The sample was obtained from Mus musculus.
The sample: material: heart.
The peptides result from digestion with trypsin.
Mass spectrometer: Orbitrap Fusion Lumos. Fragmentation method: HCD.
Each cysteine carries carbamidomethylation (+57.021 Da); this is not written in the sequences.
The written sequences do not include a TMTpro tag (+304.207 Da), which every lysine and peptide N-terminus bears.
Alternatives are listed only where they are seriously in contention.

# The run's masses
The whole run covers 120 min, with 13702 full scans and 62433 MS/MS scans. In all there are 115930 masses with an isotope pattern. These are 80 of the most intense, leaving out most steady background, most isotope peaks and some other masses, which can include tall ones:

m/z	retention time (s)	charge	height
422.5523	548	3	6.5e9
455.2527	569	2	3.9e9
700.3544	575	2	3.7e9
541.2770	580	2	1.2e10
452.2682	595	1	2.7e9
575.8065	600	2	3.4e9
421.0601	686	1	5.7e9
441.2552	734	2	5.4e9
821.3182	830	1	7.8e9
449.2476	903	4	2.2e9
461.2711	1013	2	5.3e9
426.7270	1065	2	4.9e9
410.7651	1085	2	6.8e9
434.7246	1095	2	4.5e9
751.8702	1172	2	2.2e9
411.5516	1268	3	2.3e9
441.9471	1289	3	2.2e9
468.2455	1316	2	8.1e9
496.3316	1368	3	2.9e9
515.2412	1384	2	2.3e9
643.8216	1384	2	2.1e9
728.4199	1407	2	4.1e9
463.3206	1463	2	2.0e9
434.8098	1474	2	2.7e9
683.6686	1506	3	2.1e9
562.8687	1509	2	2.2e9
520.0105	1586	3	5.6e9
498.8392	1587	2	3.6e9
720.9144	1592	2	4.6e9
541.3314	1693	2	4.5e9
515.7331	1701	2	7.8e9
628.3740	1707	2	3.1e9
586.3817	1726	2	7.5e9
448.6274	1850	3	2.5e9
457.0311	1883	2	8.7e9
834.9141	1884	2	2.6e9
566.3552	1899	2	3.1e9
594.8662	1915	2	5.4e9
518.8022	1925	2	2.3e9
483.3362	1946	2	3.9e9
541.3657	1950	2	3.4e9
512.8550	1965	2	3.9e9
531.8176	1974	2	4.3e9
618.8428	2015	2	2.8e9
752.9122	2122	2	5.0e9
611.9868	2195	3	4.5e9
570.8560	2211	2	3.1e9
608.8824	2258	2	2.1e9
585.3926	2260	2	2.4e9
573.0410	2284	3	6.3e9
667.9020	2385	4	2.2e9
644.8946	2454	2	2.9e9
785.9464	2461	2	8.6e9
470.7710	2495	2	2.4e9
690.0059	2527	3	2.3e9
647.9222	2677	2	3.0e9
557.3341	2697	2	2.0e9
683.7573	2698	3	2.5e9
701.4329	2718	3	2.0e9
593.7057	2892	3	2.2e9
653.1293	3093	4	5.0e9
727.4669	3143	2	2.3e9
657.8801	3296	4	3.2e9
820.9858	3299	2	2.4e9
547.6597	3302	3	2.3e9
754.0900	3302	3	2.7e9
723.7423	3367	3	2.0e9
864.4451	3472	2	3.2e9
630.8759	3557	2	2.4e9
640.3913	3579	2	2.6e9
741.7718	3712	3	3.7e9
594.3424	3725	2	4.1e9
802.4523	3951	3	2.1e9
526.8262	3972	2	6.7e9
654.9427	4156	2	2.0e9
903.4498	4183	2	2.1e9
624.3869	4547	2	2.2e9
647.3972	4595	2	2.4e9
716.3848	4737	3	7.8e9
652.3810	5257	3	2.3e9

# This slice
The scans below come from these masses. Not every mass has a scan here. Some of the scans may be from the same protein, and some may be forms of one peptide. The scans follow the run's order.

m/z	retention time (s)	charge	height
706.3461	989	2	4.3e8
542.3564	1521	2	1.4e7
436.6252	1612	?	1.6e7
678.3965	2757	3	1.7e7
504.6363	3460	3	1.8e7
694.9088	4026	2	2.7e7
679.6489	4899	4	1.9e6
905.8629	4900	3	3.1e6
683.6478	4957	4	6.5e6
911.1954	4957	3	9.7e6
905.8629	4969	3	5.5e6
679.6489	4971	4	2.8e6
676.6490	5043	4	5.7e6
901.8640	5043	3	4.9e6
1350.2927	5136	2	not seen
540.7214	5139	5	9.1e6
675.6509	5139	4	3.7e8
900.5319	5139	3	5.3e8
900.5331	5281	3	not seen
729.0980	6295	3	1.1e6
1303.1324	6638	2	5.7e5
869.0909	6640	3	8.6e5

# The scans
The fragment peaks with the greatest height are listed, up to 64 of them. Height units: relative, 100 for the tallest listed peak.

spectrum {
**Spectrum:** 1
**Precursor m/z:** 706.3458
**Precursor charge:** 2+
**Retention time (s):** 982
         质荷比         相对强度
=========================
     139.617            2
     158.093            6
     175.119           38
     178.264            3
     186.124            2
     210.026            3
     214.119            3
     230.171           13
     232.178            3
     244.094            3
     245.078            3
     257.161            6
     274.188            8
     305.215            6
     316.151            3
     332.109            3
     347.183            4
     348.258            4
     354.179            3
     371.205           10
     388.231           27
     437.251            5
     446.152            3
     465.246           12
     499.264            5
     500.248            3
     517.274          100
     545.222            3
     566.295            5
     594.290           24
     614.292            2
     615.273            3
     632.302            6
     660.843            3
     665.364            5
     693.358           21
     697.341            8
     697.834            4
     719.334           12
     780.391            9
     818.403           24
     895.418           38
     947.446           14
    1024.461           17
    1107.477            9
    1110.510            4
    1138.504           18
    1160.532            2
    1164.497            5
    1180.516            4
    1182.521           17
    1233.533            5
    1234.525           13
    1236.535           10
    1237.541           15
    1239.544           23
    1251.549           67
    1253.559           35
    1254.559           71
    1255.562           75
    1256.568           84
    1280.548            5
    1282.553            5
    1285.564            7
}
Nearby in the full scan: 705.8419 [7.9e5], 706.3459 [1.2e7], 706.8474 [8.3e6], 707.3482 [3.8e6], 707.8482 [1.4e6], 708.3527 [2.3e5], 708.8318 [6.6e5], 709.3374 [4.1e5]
Peak labels:
- y1-NH3, 158.09
- y1, 175.12
- internal-NV-CO, 186.12
- internal-NV, 214.12
- internal-EN, 244.09
- internal-DE, 245.08
- y2-NH3, 257.16
- y2, 274.19
- cleaved tag, 305.22
- internal-EVS, 316.15
- internal-SDE, 332.11
- y3-NH3, 371.21
- y3, 388.23
- a1, 437.25
- internal-SDEN, 446.15
- b1, 465.25
- y4-H2O, 499.26
- y4-NH3, 500.25
- y4, 517.27
- a2, 566.30
- b2, 594.29
- y5-H2O, 614.29
- y5-NH3, 615.27
- y5, 632.30
- a3, 665.36
- b3, 693.36
- precursor-H2O(2+), 697.34
- precursor-NH3(2+), 697.83
- y6, 719.33
- b4, 780.39
- y7, 818.40
- b5, 895.42
- y8, 947.45
- b6, 1024.46
- a7, 1110.51
- b7, 1138.50
Proposed sequence: CEVSDENVR
Match probability: 99%
From: Myosin-binding protein C, cardiac-type (Mybpc3, O70468)

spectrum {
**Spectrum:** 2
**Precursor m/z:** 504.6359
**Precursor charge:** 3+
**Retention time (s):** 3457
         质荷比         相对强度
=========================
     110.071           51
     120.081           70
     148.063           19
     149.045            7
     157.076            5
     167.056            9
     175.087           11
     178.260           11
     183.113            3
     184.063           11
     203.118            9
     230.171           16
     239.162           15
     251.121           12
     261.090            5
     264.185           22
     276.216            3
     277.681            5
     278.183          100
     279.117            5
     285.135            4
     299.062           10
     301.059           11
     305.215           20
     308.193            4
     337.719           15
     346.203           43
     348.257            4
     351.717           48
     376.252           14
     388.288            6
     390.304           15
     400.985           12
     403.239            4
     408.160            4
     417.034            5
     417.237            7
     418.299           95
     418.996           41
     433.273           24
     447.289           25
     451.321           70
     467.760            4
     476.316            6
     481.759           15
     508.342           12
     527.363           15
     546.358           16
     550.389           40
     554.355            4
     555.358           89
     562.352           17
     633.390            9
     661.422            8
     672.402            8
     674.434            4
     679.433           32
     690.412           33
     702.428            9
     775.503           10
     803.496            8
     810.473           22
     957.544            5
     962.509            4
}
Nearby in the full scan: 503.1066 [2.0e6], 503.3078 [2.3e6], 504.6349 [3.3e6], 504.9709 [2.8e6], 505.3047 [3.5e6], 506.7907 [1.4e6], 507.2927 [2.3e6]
Peak labels:
- imm. H, 110.07
- imm. F, 120.08
- internal-FM-CO, 251.12
- internal-ME, 261.09
- b2(2+), 278.18
- internal-FM, 279.12
- internal-HF, 285.14
- cleaved tag, 305.22
- b3(2+), 351.72
- a1, 390.30
- internal-FME, 408.16
- b4(2+), 417.24
- b1, 418.30
- y1, 451.32
- b5(2+), 481.76
- a2, 527.36
- y2, 550.39
- b2, 555.36
- y3-H2O, 661.42
- a3, 674.43
- y3, 679.43
- b3, 702.43
- y4, 810.47
- y5, 957.54
- b5, 962.51
Proposed sequence: LHFMEVK
Match probability: 99%
From: Myosin-binding protein C, cardiac-type (Mybpc3, O70468)

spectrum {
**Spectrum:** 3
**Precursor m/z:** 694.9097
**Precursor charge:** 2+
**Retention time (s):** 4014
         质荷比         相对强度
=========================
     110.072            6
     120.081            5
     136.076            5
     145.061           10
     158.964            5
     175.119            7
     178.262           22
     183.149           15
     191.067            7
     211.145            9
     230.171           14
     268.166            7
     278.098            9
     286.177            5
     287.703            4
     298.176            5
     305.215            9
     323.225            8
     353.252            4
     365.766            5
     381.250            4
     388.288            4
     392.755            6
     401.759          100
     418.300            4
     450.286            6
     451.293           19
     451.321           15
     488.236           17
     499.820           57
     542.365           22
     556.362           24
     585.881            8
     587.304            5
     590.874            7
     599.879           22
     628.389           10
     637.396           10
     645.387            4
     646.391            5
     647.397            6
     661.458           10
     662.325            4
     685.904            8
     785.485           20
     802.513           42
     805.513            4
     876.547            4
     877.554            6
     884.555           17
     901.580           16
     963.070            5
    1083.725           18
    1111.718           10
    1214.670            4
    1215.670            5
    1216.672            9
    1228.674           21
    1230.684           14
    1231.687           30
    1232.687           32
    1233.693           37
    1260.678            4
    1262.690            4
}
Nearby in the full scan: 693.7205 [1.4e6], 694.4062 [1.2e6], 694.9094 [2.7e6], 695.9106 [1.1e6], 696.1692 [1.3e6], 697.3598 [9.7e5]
Peak labels:
- y2, 191.07
- y3, 278.10
- internal-PIS, 298.18
- cleaved tag, 305.22
- b1, 418.30
- b5(2+), 451.29
- y5, 488.24
- b6(2+), 499.82
- b7(2+), 556.36
- y6, 587.30
- b8-H2O(2+), 590.87
- b8(2+), 599.88
- b9(2+), 628.39
- precursor-H2O(2+), 685.90
- b4-NH3, 785.49
- b4, 802.51
- b5-NH3, 884.56
- b5, 901.58
- a7, 1083.73
- b7, 1111.72
Proposed sequence: LRLDVPISGD
Match probability: 99%
From: Myosin-binding protein C, cardiac-type (Mybpc3, O70468)

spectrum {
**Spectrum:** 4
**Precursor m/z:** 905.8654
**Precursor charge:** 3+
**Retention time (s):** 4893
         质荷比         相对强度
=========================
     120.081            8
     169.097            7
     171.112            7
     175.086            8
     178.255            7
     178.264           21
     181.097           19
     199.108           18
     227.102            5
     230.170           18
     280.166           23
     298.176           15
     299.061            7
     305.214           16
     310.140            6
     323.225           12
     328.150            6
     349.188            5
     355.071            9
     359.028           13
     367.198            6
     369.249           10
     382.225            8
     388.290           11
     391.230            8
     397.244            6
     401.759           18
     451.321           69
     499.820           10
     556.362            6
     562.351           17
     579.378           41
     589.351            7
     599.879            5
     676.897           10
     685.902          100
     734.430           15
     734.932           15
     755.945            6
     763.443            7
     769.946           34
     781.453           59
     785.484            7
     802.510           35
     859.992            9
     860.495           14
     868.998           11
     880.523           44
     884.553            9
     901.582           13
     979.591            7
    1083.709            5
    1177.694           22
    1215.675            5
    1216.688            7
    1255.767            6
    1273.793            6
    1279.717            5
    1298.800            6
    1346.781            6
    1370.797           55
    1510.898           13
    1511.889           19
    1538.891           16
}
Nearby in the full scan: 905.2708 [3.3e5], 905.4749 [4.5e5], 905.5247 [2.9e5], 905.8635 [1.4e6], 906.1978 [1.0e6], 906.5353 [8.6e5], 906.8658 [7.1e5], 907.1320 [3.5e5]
Against scan 3, this peptide measures about 1326.77 Da heavier. Shared peaks include that scan's b4, b5, b6(2+), b7(2+) and b8(2+).
Peak labels:
- internal-PA, 169.10
- internal-PT-CO, 171.11
- internal-PT-H2O, 181.10
- internal-PT, 199.11
- internal-PIS-H2O, 280.17
- internal-PIS, 298.18
- cleaved tag, 305.21
- internal-PAPT, 367.20
- y3(2+), 391.23
- internal-VPIS, 397.24
- b4(2+), 401.76
- y1, 451.32
- b6(2+), 499.82
- b7(2+), 556.36
- y2-NH3, 562.35
- y2, 579.38
- y7(2+), 589.35
- b8(2+), 599.88
- b10-H2O(2+), 676.90
- b10(2+), 685.90
- b11(2+), 734.43
- b11(2+) isotope, 734.93
- y3-H2O, 763.44
- b12(2+), 769.95
- y3, 781.45
- b4-NH3, 785.48
- b4, 802.51
- b14-H2O(2+), 859.99
- b14-H2O(2+) isotope, 860.50
- b14(2+), 869.00
- y4, 880.52
- b5-NH3, 884.55
- b5, 901.58
- y5, 979.59
- y7, 1177.69
- b9, 1255.77
- b10, 1370.80
- a12, 1510.90
- b12, 1538.89
Proposed sequence: LRLDVPISGDPAPTVVW[Oxidation]QK
Match probability: 90%
From: Myosin-binding protein C, cardiac-type (Mybpc3, O70468)

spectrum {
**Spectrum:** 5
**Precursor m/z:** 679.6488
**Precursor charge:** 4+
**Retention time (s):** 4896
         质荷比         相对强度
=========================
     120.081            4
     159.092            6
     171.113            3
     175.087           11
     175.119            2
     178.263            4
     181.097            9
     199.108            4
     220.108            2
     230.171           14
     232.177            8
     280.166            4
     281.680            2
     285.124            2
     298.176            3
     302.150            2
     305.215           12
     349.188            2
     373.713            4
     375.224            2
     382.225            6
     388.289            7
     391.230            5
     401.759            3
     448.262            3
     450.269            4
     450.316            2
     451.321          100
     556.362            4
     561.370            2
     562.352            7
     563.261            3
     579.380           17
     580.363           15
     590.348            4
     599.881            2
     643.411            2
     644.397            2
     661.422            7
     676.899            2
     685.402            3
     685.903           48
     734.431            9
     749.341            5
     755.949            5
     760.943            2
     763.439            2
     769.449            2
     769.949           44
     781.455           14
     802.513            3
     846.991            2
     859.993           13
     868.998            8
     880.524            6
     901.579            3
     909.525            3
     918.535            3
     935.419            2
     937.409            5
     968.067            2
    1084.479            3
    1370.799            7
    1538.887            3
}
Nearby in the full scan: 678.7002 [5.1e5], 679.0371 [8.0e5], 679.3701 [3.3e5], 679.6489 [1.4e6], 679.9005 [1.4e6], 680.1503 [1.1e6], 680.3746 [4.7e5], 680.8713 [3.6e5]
The same neutral mass as scan 4, at another charge and at about the same time. Shared peaks include scan 4's b12, b12(2+), b14(2+), y1, y2, y3, y3(2+) and y4.
Peak labels:
- imm. W, 159.09
- internal-PT-CO, 171.11
- internal-PT-H2O, 181.10
- internal-PT, 199.11
- internal-PIS-H2O, 280.17
- y2-NH3(2+), 281.68
- internal-PIS, 298.18
- internal-VW[Oxidation], 302.15
- cleaved tag, 305.22
- y3(2+), 391.23
- b4(2+), 401.76
- y1, 451.32
- b7(2+), 556.36
- y2-H2O, 561.37
- y2-NH3, 562.35
- y2, 579.38
- b8(2+), 599.88
- b10-H2O(2+), 676.90
- b10(2+), 685.90
- b11(2+), 734.43
- b12-H2O(2+), 760.94
- y3-H2O, 763.44
- b12(2+), 769.95
- y3, 781.46
- b4, 802.51
- b14-H2O(2+), 859.99
- b14(2+), 869.00
- y4, 880.52
- b5, 901.58
- b15-H2O(2+), 909.53
- b15(2+), 918.54
- b16(2+), 968.07
- b10, 1370.80
- b12, 1538.89
Proposed sequence: LRLDVPISGDPAPTVVW[Oxidation]QK
Match probability: 90%
From: Myosin-binding protein C, cardiac-type (Mybpc3, O70468)

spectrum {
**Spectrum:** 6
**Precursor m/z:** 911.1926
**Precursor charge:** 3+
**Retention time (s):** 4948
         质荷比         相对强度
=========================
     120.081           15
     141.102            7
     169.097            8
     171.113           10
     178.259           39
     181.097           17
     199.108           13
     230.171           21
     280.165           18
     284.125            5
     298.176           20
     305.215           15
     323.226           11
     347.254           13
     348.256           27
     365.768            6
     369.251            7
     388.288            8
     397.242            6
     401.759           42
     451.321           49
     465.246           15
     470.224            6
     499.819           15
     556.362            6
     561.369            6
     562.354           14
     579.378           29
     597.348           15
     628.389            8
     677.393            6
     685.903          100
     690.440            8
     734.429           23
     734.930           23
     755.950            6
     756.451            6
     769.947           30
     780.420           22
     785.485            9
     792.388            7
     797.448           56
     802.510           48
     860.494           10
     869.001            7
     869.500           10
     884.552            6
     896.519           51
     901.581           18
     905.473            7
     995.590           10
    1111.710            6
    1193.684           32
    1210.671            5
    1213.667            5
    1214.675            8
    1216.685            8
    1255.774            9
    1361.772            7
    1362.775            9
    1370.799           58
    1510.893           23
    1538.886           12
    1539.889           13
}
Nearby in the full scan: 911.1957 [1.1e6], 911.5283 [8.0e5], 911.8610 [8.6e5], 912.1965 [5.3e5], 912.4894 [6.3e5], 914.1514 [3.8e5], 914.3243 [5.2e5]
Against scan 4, this peptide measures about 15.98 Da heavier. The peaks in common include scan 4's b10, b10(2+), b11(2+), b12, b12(2+), b14(2+), y1 and y2. Shifted by that mass, divided by the ion's charge: scan 4's y3 to 797.45, y4 to 896.52, y5 to 995.59, y7 to 1193.68, y7(2+) to 597.35.
Peak labels:
- internal-PA-CO, 141.10
- internal-PA, 169.10
- internal-PT-CO, 171.11
- internal-PT-H2O, 181.10
- internal-PT, 199.11
- internal-PIS-H2O, 280.17
- internal-DPA, 284.13
- internal-PIS, 298.18
- cleaved tag, 305.22
- internal-VPIS, 397.24
- b4(2+), 401.76
- y1, 451.32
- internal-PISGD, 470.22
- b6(2+), 499.82
- b7(2+), 556.36
- y2-H2O, 561.37
- y2-NH3, 562.35
- y2, 579.38
- y7(2+), 597.35
- b9(2+), 628.39
- b10-NH3(2+), 677.39
- b10(2+), 685.90
- b11(2+), 734.43
- b11(2+) isotope, 734.93
- b12(2+), 769.95
- y3-NH3, 780.42
- b4-NH3, 785.49
- y3, 797.45
- b4, 802.51
- b14(2+), 869.00
- b14(2+) isotope, 869.50
- b5-NH3, 884.55
- y4, 896.52
- b5, 901.58
- y5, 995.59
- b7, 1111.71
- y7, 1193.68
- b9, 1255.77
- y9, 1361.77
- y9 isotope, 1362.78
- b10, 1370.80
- a12, 1510.89
- b12, 1538.89
- b12 isotope, 1539.89
Proposed sequence: LRLDVPISGDPAPTVVW[Dioxidation]QK
Match probability: 90%
From: Myosin-binding protein C, cardiac-type (Mybpc3, O70468)

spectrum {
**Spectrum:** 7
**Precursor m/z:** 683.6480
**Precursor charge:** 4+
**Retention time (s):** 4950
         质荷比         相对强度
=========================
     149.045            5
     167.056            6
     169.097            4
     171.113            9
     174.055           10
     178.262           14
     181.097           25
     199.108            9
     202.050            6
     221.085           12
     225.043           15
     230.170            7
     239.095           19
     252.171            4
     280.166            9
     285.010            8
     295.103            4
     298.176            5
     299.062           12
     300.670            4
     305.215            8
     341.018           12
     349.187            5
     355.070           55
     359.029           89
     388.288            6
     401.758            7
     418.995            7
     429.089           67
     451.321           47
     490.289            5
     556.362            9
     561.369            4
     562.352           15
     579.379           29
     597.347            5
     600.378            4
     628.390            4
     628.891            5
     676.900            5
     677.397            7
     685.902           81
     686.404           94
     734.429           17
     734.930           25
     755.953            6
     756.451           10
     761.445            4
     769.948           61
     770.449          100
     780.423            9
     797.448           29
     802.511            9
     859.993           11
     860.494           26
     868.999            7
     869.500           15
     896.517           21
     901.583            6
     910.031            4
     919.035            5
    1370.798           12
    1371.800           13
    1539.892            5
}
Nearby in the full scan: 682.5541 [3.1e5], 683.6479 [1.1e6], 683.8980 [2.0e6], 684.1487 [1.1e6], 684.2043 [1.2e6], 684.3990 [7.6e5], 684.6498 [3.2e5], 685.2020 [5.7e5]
Same neutral mass as scan 6, in a different charge state and at about the same time. Shared peaks include that scan's b11(2+), b12(2+), b14(2+), y1, y2, y3, y4 and y7(2+).
Peak labels:
- internal-PIS-H2O, 280.17
- internal-PIS, 298.18
- cleaved tag, 305.22
- b4(2+), 401.76
- y1, 451.32
- b7(2+), 556.36
- y2-H2O, 561.37
- y2-NH3, 562.35
- y2, 579.38
- y7(2+), 597.35
- b9(2+), 628.39
- b9(2+) isotope, 628.89
- b10-H2O(2+), 676.90
- b10-H2O(2+) isotope, 677.40
- b10(2+), 685.90
- b10(2+) isotope, 686.40
- b11(2+), 734.43
- b11(2+) isotope, 734.93
- b12(2+), 769.95
- b12(2+) isotope, 770.45
- y3-NH3, 780.42
- y3, 797.45
- b4, 802.51
- b14-H2O(2+), 859.99
- b14(2+), 869.00
- y4, 896.52
- b5, 901.58
- b10, 1370.80
- b10 isotope, 1371.80
Proposed sequence: LRLDVPISGDPAPTVVW[Dioxidation]QK
Match probability: 90%
From: Myosin-binding protein C, cardiac-type (Mybpc3, O70468)

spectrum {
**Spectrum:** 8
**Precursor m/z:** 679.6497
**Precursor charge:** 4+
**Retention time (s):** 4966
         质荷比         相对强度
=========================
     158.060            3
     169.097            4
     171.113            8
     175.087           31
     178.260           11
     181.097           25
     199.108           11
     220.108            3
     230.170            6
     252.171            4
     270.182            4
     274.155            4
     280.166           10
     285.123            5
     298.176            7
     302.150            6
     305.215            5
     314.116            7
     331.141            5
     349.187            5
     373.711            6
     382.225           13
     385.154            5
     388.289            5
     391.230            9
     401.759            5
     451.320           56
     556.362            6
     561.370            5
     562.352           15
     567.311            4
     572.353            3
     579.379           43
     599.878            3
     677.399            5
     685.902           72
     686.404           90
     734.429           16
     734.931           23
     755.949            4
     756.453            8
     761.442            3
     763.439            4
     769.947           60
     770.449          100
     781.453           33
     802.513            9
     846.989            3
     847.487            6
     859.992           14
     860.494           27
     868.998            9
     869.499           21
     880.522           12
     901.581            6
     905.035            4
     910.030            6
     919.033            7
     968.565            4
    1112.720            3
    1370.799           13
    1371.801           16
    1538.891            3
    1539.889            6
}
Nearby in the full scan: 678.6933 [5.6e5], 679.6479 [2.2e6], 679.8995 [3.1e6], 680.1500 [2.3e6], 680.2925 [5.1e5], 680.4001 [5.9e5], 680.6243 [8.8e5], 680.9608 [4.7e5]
The same precursor as scan 5. Shared peaks include that scan's b12, b12(2+), b14(2+), y1, y2, y3, y3(2+) and y4.
Peak labels:
- internal-PA, 169.10
- internal-PT-CO, 171.11
- internal-PT-H2O, 181.10
- internal-PT, 199.11
- internal-VW[Oxidation]-CO, 274.16
- internal-PIS-H2O, 280.17
- internal-PIS, 298.18
- internal-VW[Oxidation], 302.15
- cleaved tag, 305.22
- internal-W[Oxidation]Q, 331.14
- y3(2+), 391.23
- b4(2+), 401.76
- y1, 451.32
- b7(2+), 556.36
- y2-H2O, 561.37
- y2-NH3, 562.35
- y2, 579.38
- b8(2+), 599.88
- b10(2+), 685.90
- b10(2+) isotope, 686.40
- b11(2+), 734.43
- b11(2+) isotope, 734.93
- b12-NH3(2+), 761.44
- y3-H2O, 763.44
- b12(2+), 769.95
- b12(2+) isotope, 770.45
- y3, 781.45
- b4, 802.51
- b14-H2O(2+), 859.99
- b14-H2O(2+) isotope, 860.49
- b14(2+), 869.00
- y4, 880.52
- b5, 901.58
- b10, 1370.80
- b10 isotope, 1371.80
- b12, 1538.89
- b12 isotope, 1539.89
Proposed sequence: LRLDVPISGDPAPTVVW[Oxidation]QK
Match probability: 90%
From: Myosin-binding protein C, cardiac-type (Mybpc3, O70468)

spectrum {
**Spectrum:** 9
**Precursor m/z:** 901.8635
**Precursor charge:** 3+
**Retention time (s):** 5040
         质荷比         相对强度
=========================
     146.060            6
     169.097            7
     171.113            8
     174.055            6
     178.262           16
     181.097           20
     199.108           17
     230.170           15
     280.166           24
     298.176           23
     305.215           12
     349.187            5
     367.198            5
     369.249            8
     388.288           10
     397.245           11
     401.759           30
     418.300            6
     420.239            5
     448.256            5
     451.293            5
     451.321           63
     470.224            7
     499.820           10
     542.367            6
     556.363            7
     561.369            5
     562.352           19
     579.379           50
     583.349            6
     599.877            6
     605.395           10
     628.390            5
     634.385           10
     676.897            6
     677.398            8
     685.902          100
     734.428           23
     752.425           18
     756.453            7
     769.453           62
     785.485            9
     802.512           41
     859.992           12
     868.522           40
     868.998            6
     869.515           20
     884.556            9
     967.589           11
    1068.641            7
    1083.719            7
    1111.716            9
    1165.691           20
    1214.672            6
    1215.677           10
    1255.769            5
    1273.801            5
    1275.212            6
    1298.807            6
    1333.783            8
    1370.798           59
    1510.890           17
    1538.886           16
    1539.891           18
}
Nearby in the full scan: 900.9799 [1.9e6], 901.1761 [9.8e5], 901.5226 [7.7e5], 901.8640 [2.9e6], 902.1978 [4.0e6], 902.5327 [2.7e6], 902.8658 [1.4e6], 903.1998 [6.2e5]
Relative to scan 5, the neutral mass is about 12.00 Da lighter. Recurring here: that scan's b8(2+), b10, b10(2+), b11(2+), b12, b14(2+), y1 and y2. Shifted by that mass: scan 5's y3 to 769.45, y4 to 868.52.
Peak labels:
- internal-PA, 169.10
- internal-PT-CO, 171.11
- internal-PT-H2O, 181.10
- internal-PT, 199.11
- internal-PIS-H2O, 280.17
- internal-PIS, 298.18
- cleaved tag, 305.22
- internal-PAPT, 367.20
- internal-VPIS, 397.25
- b4(2+), 401.76
- b1, 418.30
- b5(2+), 451.29
- y1, 451.32
- internal-PISGD, 470.22
- b6(2+), 499.82
- b7(2+), 556.36
- y2-H2O, 561.37
- y2-NH3, 562.35
- y2, 579.38
- y7(2+), 583.35
- b8(2+), 599.88
- b9(2+), 628.39
- b10-H2O(2+), 676.90
- b10-H2O(2+) isotope, 677.40
- b10(2+), 685.90
- b11(2+), 734.43
- y3-NH3, 752.43
- y3, 769.45
- b4-NH3, 785.49
- b4, 802.51
- b14-H2O(2+), 859.99
- y4, 868.52
- b14(2+), 869.00
- b5-NH3, 884.56
- y5, 967.59
- y6, 1068.64
- a7, 1083.72
- b7, 1111.72
- y7, 1165.69
- b9, 1255.77
- y9, 1333.78
- b10, 1370.80
- a12, 1510.89
- b12, 1538.89
- b12 isotope, 1539.89
Proposed sequence: LRLDVPISGDPAPTVVW[Trp->Kynurenin]QK
Match probability: 90%
From: Myosin-binding protein C, cardiac-type (Mybpc3, O70468)

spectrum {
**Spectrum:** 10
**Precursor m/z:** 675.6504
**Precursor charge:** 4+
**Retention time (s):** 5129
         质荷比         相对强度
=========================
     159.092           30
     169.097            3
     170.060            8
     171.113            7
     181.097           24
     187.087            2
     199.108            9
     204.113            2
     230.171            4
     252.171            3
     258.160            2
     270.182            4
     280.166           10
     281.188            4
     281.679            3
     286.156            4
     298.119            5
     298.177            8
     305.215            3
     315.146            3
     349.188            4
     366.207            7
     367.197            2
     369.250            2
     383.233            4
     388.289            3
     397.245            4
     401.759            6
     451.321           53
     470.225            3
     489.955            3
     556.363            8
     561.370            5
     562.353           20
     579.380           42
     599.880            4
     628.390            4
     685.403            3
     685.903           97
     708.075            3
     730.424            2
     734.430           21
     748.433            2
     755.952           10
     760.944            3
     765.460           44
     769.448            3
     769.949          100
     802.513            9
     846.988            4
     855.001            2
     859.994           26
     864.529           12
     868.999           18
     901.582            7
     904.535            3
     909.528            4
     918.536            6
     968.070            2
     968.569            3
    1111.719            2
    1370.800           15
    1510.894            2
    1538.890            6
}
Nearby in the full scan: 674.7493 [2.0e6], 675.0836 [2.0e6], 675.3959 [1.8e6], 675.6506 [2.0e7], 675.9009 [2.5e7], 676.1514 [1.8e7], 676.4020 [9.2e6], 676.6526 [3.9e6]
Relative to scan 9, the neutral mass is about 4.00 Da lighter. Recurring here: scan 9's b9(2+), b10, b10(2+), b11(2+), b12, b14(2+), y1 and y2. Moved by the same mass: that scan's y3 to 765.46, y4 to 864.53.
Peak labels:
- imm. W, 159.09
- internal-PA, 169.10
- internal-PT-CO, 171.11
- internal-PT-H2O, 181.10
- internal-PT, 199.11
- internal-VW-CO, 258.16
- internal-PIS-H2O, 280.17
- y2-NH3(2+), 281.68
- internal-VW, 286.16
- internal-PIS, 298.18
- cleaved tag, 305.22
- internal-WQ, 315.15
- internal-PAPT, 367.20
- y3(2+), 383.23
- internal-VPIS, 397.25
- b4(2+), 401.76
- y1, 451.32
- internal-PISGD, 470.23
- b7(2+), 556.36
- y2-H2O, 561.37
- y2-NH3, 562.35
- y2, 579.38
- b8(2+), 599.88
- b9(2+), 628.39
- b10(2+), 685.90
- b11(2+), 734.43
- y3-NH3, 748.43
- b12-H2O(2+), 760.94
- y3, 765.46
- b12(2+), 769.95
- b4, 802.51
- b14-H2O(2+), 859.99
- y4, 864.53
- b14(2+), 869.00
- b5, 901.58
- b15-H2O(2+), 909.53
- b15(2+), 918.54
- b16(2+), 968.07
- b16(2+) isotope, 968.57
- b7, 1111.72
- b10, 1370.80
- a12, 1510.89
- b12, 1538.89
Proposed sequence: LRLDVPISGDPAPTVVWQK
Match probability: 99%
From: Myosin-binding protein C, cardiac-type (Mybpc3, O70468)

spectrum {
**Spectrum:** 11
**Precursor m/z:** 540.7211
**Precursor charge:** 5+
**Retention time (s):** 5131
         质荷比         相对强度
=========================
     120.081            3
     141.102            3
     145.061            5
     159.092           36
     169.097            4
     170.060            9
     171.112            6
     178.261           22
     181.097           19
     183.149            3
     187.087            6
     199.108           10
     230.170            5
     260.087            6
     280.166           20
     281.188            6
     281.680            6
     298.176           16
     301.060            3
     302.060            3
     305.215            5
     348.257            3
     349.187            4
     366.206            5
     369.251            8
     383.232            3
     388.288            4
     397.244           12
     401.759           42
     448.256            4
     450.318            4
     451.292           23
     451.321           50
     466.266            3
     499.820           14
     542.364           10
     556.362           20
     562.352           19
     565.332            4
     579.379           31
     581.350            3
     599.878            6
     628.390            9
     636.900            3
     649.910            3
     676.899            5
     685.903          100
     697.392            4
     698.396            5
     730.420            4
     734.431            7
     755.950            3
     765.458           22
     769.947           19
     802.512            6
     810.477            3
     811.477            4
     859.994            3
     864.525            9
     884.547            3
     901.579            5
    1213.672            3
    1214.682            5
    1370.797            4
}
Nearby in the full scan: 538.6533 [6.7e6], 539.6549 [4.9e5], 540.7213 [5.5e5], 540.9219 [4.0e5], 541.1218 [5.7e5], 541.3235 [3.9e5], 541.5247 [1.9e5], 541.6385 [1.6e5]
Same neutral mass as scan 10, at another charge and at about the same time. The peaks in common include that scan's b10(2+), b11(2+), b12(2+), y1, y2, y3, y3(2+) and y4.
Peak labels:
- internal-PA-CO, 141.10
- internal-SG, 145.06
- imm. W, 159.09
- internal-PA, 169.10
- internal-PT-CO, 171.11
- internal-PT-H2O, 181.10
- internal-PT, 199.11
- internal-SGD, 260.09
- internal-PIS-H2O, 280.17
- y2-NH3(2+), 281.68
- internal-PIS, 298.18
- cleaved tag, 305.22
- y3(2+), 383.23
- internal-VPIS, 397.24
- b4(2+), 401.76
- b5(2+), 451.29
- y1, 451.32
- internal-PAPTV, 466.27
- b6(2+), 499.82
- b7(2+), 556.36
- y2-NH3, 562.35
- internal-PAPTVV, 565.33
- y2, 579.38
- y7(2+), 581.35
- b8(2+), 599.88
- b9(2+), 628.39
- b10-H2O(2+), 676.90
- b10(2+), 685.90
- b11(2+), 734.43
- y3, 765.46
- b12(2+), 769.95
- b4, 802.51
- b14-H2O(2+), 859.99
- y4, 864.53
- b5-NH3, 884.55
- b5, 901.58
- b10, 1370.80
Proposed sequence: LRLDVPISGDPAPTVVWQK
Match probability: 99%
From: Myosin-binding protein C, cardiac-type (Mybpc3, O70468)

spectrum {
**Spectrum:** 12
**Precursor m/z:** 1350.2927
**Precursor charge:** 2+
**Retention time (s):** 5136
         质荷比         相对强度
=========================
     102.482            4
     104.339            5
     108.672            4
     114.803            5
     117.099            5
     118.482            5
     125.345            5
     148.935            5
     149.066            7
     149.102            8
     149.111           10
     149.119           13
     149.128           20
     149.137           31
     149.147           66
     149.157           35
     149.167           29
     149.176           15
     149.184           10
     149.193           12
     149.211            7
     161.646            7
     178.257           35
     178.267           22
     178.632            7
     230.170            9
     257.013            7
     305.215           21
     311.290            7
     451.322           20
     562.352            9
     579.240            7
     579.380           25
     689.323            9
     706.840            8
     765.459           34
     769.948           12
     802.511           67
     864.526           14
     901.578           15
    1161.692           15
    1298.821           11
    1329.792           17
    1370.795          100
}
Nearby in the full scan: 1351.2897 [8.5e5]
Same neutral mass as scan 10, at another charge and at about the same time. Recurring here: scan 10's b4, b5, b10, b12(2+), y1, y2, y3 and y4.
Peak labels:
- cleaved tag, 305.22
- y1, 451.32
- y2-NH3, 562.35
- y2, 579.38
- y3, 765.46
- b12(2+), 769.95
- b4, 802.51
- y4, 864.53
- b5, 901.58
- y7, 1161.69
- y9, 1329.79
- b10, 1370.80
Proposed sequence: LRLDVPISGDPAPTVVWQK
Match probability: 90%
From: Myosin-binding protein C, cardiac-type (Mybpc3, O70468)

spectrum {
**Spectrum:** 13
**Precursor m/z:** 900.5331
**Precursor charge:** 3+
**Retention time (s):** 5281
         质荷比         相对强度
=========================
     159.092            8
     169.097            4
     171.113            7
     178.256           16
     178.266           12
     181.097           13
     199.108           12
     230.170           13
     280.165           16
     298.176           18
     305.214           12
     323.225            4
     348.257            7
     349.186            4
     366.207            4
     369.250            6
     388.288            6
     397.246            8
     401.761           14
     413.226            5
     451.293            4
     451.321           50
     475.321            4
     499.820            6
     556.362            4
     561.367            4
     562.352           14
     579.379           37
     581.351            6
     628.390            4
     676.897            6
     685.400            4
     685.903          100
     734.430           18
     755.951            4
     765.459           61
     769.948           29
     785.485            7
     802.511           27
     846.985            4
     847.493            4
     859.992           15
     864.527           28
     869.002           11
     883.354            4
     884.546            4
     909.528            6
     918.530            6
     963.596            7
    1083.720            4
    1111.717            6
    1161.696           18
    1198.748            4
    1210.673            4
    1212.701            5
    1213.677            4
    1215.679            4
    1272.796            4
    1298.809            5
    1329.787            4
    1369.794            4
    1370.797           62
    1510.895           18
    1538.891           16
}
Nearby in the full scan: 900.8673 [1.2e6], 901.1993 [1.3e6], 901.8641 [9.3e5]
Same neutral mass as scan 10, in a different charge state, but 3 min later. The peaks in common include scan 10's b12, b12(2+), b14(2+), b15(2+), y1, y2, y3 and y4.
Peak labels:
- imm. W, 159.09
- internal-PA, 169.10
- internal-PT-CO, 171.11
- internal-PT-H2O, 181.10
- internal-PT, 199.11
- internal-PIS-H2O, 280.17
- internal-PIS, 298.18
- cleaved tag, 305.21
- internal-VPIS, 397.25
- b4(2+), 401.76
- b5(2+), 451.29
- y1, 451.32
- b6(2+), 499.82
- b7(2+), 556.36
- y2-H2O, 561.37
- y2-NH3, 562.35
- y2, 579.38
- y7(2+), 581.35
- b9(2+), 628.39
- b10-H2O(2+), 676.90
- b10(2+), 685.90
- b11(2+), 734.43
- y3, 765.46
- b12(2+), 769.95
- b4-NH3, 785.49
- b4, 802.51
- b14-H2O(2+), 859.99
- y4, 864.53
- b14(2+), 869.00
- b5-NH3, 884.55
- b15-H2O(2+), 909.53
- b15(2+), 918.53
- y5, 963.60
- a7, 1083.72
- b7, 1111.72
- y7, 1161.70
- b8, 1198.75
- y9, 1329.79
- b10, 1370.80
- a12, 1510.90
- b12, 1538.89
Proposed sequence: LRLDVPISGDPAPTVVWQK
Match probability: 99%
From: Myosin-binding protein C, cardiac-type (Mybpc3, O70468)

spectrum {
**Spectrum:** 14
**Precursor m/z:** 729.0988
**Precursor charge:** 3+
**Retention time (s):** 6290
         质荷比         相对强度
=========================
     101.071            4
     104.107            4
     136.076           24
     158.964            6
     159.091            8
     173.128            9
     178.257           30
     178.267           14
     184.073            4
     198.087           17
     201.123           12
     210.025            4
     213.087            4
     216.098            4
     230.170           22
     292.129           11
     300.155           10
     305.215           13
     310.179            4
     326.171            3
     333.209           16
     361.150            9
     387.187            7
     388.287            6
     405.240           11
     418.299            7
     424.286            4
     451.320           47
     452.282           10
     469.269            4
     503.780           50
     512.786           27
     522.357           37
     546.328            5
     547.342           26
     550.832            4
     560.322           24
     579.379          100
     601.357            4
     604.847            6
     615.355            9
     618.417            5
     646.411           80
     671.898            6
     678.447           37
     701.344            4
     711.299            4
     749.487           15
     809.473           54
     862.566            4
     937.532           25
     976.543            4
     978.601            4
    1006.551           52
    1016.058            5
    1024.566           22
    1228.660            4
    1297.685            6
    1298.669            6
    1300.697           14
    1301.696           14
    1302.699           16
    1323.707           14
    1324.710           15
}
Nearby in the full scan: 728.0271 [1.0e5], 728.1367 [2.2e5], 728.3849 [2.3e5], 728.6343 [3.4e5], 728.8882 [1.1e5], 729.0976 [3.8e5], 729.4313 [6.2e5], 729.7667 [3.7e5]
Peak labels:
- imm. Q, 101.07
- imm. Y, 136.08
- internal-SI-CO, 173.13
- internal-QS-H2O, 198.09
- internal-SI, 201.12
- internal-QS, 216.10
- internal-YQ, 292.13
- internal-IAD, 300.16
- cleaved tag, 305.22
- internal-SIAD, 387.19
- b1, 418.30
- y1, 451.32
- y2, 522.36
- b2, 547.34
- y3, 579.38
- a3, 618.42
- b3, 646.41
- y4, 678.45
- y5, 749.49
- b4, 809.47
- y6, 862.57
- b5, 937.53
- b6-H2O, 1006.55
- b6, 1024.57
- b9, 1323.71
- b9 isotope, 1324.71
Proposed sequence: LEVYQSIADLAVGAK
Match probability: 99%
From: Myosin-binding protein C, cardiac-type (Mybpc3, O70468)

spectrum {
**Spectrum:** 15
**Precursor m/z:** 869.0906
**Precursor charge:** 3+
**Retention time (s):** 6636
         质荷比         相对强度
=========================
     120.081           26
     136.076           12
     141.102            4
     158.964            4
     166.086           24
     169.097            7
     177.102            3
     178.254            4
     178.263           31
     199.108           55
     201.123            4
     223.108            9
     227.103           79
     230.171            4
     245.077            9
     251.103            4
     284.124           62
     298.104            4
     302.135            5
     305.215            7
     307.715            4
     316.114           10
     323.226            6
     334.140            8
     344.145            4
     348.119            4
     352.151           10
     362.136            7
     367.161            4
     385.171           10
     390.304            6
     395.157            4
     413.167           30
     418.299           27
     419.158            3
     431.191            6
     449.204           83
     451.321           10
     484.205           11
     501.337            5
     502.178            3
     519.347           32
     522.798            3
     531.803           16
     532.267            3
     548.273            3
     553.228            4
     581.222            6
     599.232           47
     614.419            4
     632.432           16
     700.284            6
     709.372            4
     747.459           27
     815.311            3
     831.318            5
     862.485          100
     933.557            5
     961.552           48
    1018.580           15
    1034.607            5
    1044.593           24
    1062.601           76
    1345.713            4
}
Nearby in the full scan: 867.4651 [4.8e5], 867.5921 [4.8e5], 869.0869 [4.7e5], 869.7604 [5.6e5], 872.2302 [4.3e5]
Peak labels:
- imm. F, 120.08
- imm. Y, 136.08
- internal-PA-CO, 141.10
- y1, 166.09
- internal-PA, 169.10
- internal-TP, 199.11
- internal-VT, 201.12
- y2, 223.11
- internal-PE, 227.10
- internal-DE, 245.08
- internal-YS, 251.10
- internal-PAD, 284.12
- internal-ADE-H2O, 298.10
- cleaved tag, 305.22
- internal-ADE, 316.11
- y3-H2O, 334.14
- internal-IDD, 344.15
- y3, 352.15
- internal-TPAD, 385.17
- a1, 390.30
- internal-PADE, 413.17
- b1, 418.30
- y4-H2O, 431.19
- y4, 449.20
- internal-PADEA, 484.21
- b2-H2O, 501.34
- b2, 519.35
- y5, 548.27
- internal-PADEAD, 599.23
- b3-H2O, 614.42
- b3, 632.43
- b4, 747.46
- b5, 862.49
- a6, 933.56
- b6, 961.55
- a7, 1034.61
- b7-H2O, 1044.59
- b7, 1062.60
- b10, 1345.71
Proposed sequence: LTIDDVTPADEADYSFVPEGF
Match probability: 99%
From: Myosin-binding protein C, cardiac-type (Mybpc3, O70468)

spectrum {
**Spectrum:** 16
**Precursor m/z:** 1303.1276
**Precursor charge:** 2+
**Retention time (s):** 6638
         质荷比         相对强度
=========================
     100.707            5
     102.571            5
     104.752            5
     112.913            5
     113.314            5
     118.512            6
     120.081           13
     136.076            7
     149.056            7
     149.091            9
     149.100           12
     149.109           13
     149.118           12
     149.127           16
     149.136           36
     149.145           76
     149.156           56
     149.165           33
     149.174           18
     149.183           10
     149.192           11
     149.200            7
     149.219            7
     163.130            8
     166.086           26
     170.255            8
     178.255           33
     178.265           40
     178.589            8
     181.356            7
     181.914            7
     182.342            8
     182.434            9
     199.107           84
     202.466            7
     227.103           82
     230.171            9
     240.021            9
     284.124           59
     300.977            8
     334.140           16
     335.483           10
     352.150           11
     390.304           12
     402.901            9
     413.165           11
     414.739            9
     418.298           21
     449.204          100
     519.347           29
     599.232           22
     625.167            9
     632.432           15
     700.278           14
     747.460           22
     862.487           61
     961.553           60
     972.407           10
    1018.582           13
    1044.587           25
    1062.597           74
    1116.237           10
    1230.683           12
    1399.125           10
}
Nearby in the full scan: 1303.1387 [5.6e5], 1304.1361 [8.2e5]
Same neutral mass as scan 15, in a different charge state and at about the same time. Shared peaks include scan 15's b3, b4, b5, b6, b7, y1, y3 and y4.
Peak labels:
- imm. F, 120.08
- imm. Y, 136.08
- y1, 166.09
- internal-PAD, 284.12
- y3-H2O, 334.14
- y3, 352.15
- a1, 390.30
- internal-PADE, 413.17
- b1, 418.30
- y4, 449.20
- b2, 519.35
- internal-PADEAD, 599.23
- b3, 632.43
- b4, 747.46
- b5, 862.49
- b6, 961.55
- b7-H2O, 1044.59
- b7, 1062.60
- b9, 1230.68
Proposed sequence: LTIDDVTPADEADYSFVPEGF
Match probability: 99%
From: Myosin-binding protein C, cardiac-type (Mybpc3, O70468)

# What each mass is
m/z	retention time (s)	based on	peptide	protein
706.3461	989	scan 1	CEVSDENVR	Mybpc3
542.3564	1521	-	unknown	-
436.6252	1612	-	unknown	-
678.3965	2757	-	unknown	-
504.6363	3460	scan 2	LHFMEVK	Mybpc3
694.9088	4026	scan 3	LRLDVPISGD	Mybpc3
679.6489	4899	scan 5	LRLDVPISGDPAPTVVW[Oxidation]QK	Mybpc3
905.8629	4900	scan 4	LRLDVPISGDPAPTVVW[Oxidation]QK	Mybpc3
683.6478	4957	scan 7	LRLDVPISGDPAPTVVW[Dioxidation]QK	Mybpc3
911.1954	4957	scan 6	LRLDVPISGDPAPTVVW[Dioxidation]QK	Mybpc3
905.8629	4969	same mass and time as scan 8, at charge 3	LRLDVPISGDPAPTVVW[Oxidation]QK	Mybpc3
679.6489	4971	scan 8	LRLDVPISGDPAPTVVW[Oxidation]QK	Mybpc3
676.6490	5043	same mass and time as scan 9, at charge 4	LRLDVPISGDPAPTVVW[Trp->Kynurenin]QK	Mybpc3
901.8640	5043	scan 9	LRLDVPISGDPAPTVVW[Trp->Kynurenin]QK	Mybpc3
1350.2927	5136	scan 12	LRLDVPISGDPAPTVVWQK	Mybpc3
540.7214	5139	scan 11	LRLDVPISGDPAPTVVWQK	Mybpc3
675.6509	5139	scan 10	LRLDVPISGDPAPTVVWQK	Mybpc3
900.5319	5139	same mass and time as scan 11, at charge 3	LRLDVPISGDPAPTVVWQK	Mybpc3
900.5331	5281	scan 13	LRLDVPISGDPAPTVVWQK	Mybpc3
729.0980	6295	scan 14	LEVYQSIADLAVGAK	Mybpc3
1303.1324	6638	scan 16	LTIDDVTPADEADYSFVPEGF	Mybpc3
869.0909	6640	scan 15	LTIDDVTPADEADYSFVPEGF	Mybpc3

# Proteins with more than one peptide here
- Scans 1, 2, 3, 4, 5, 6, 7, 8, 9, 10, 11, 12, 13, 14, 15 and 16: 6 peptides of Myosin-binding protein C, cardiac-type (Mybpc3, O70468). These scans cover residues 541-555, 562-570, 597-617, 625-631 and 663-681 of its 1270 residues.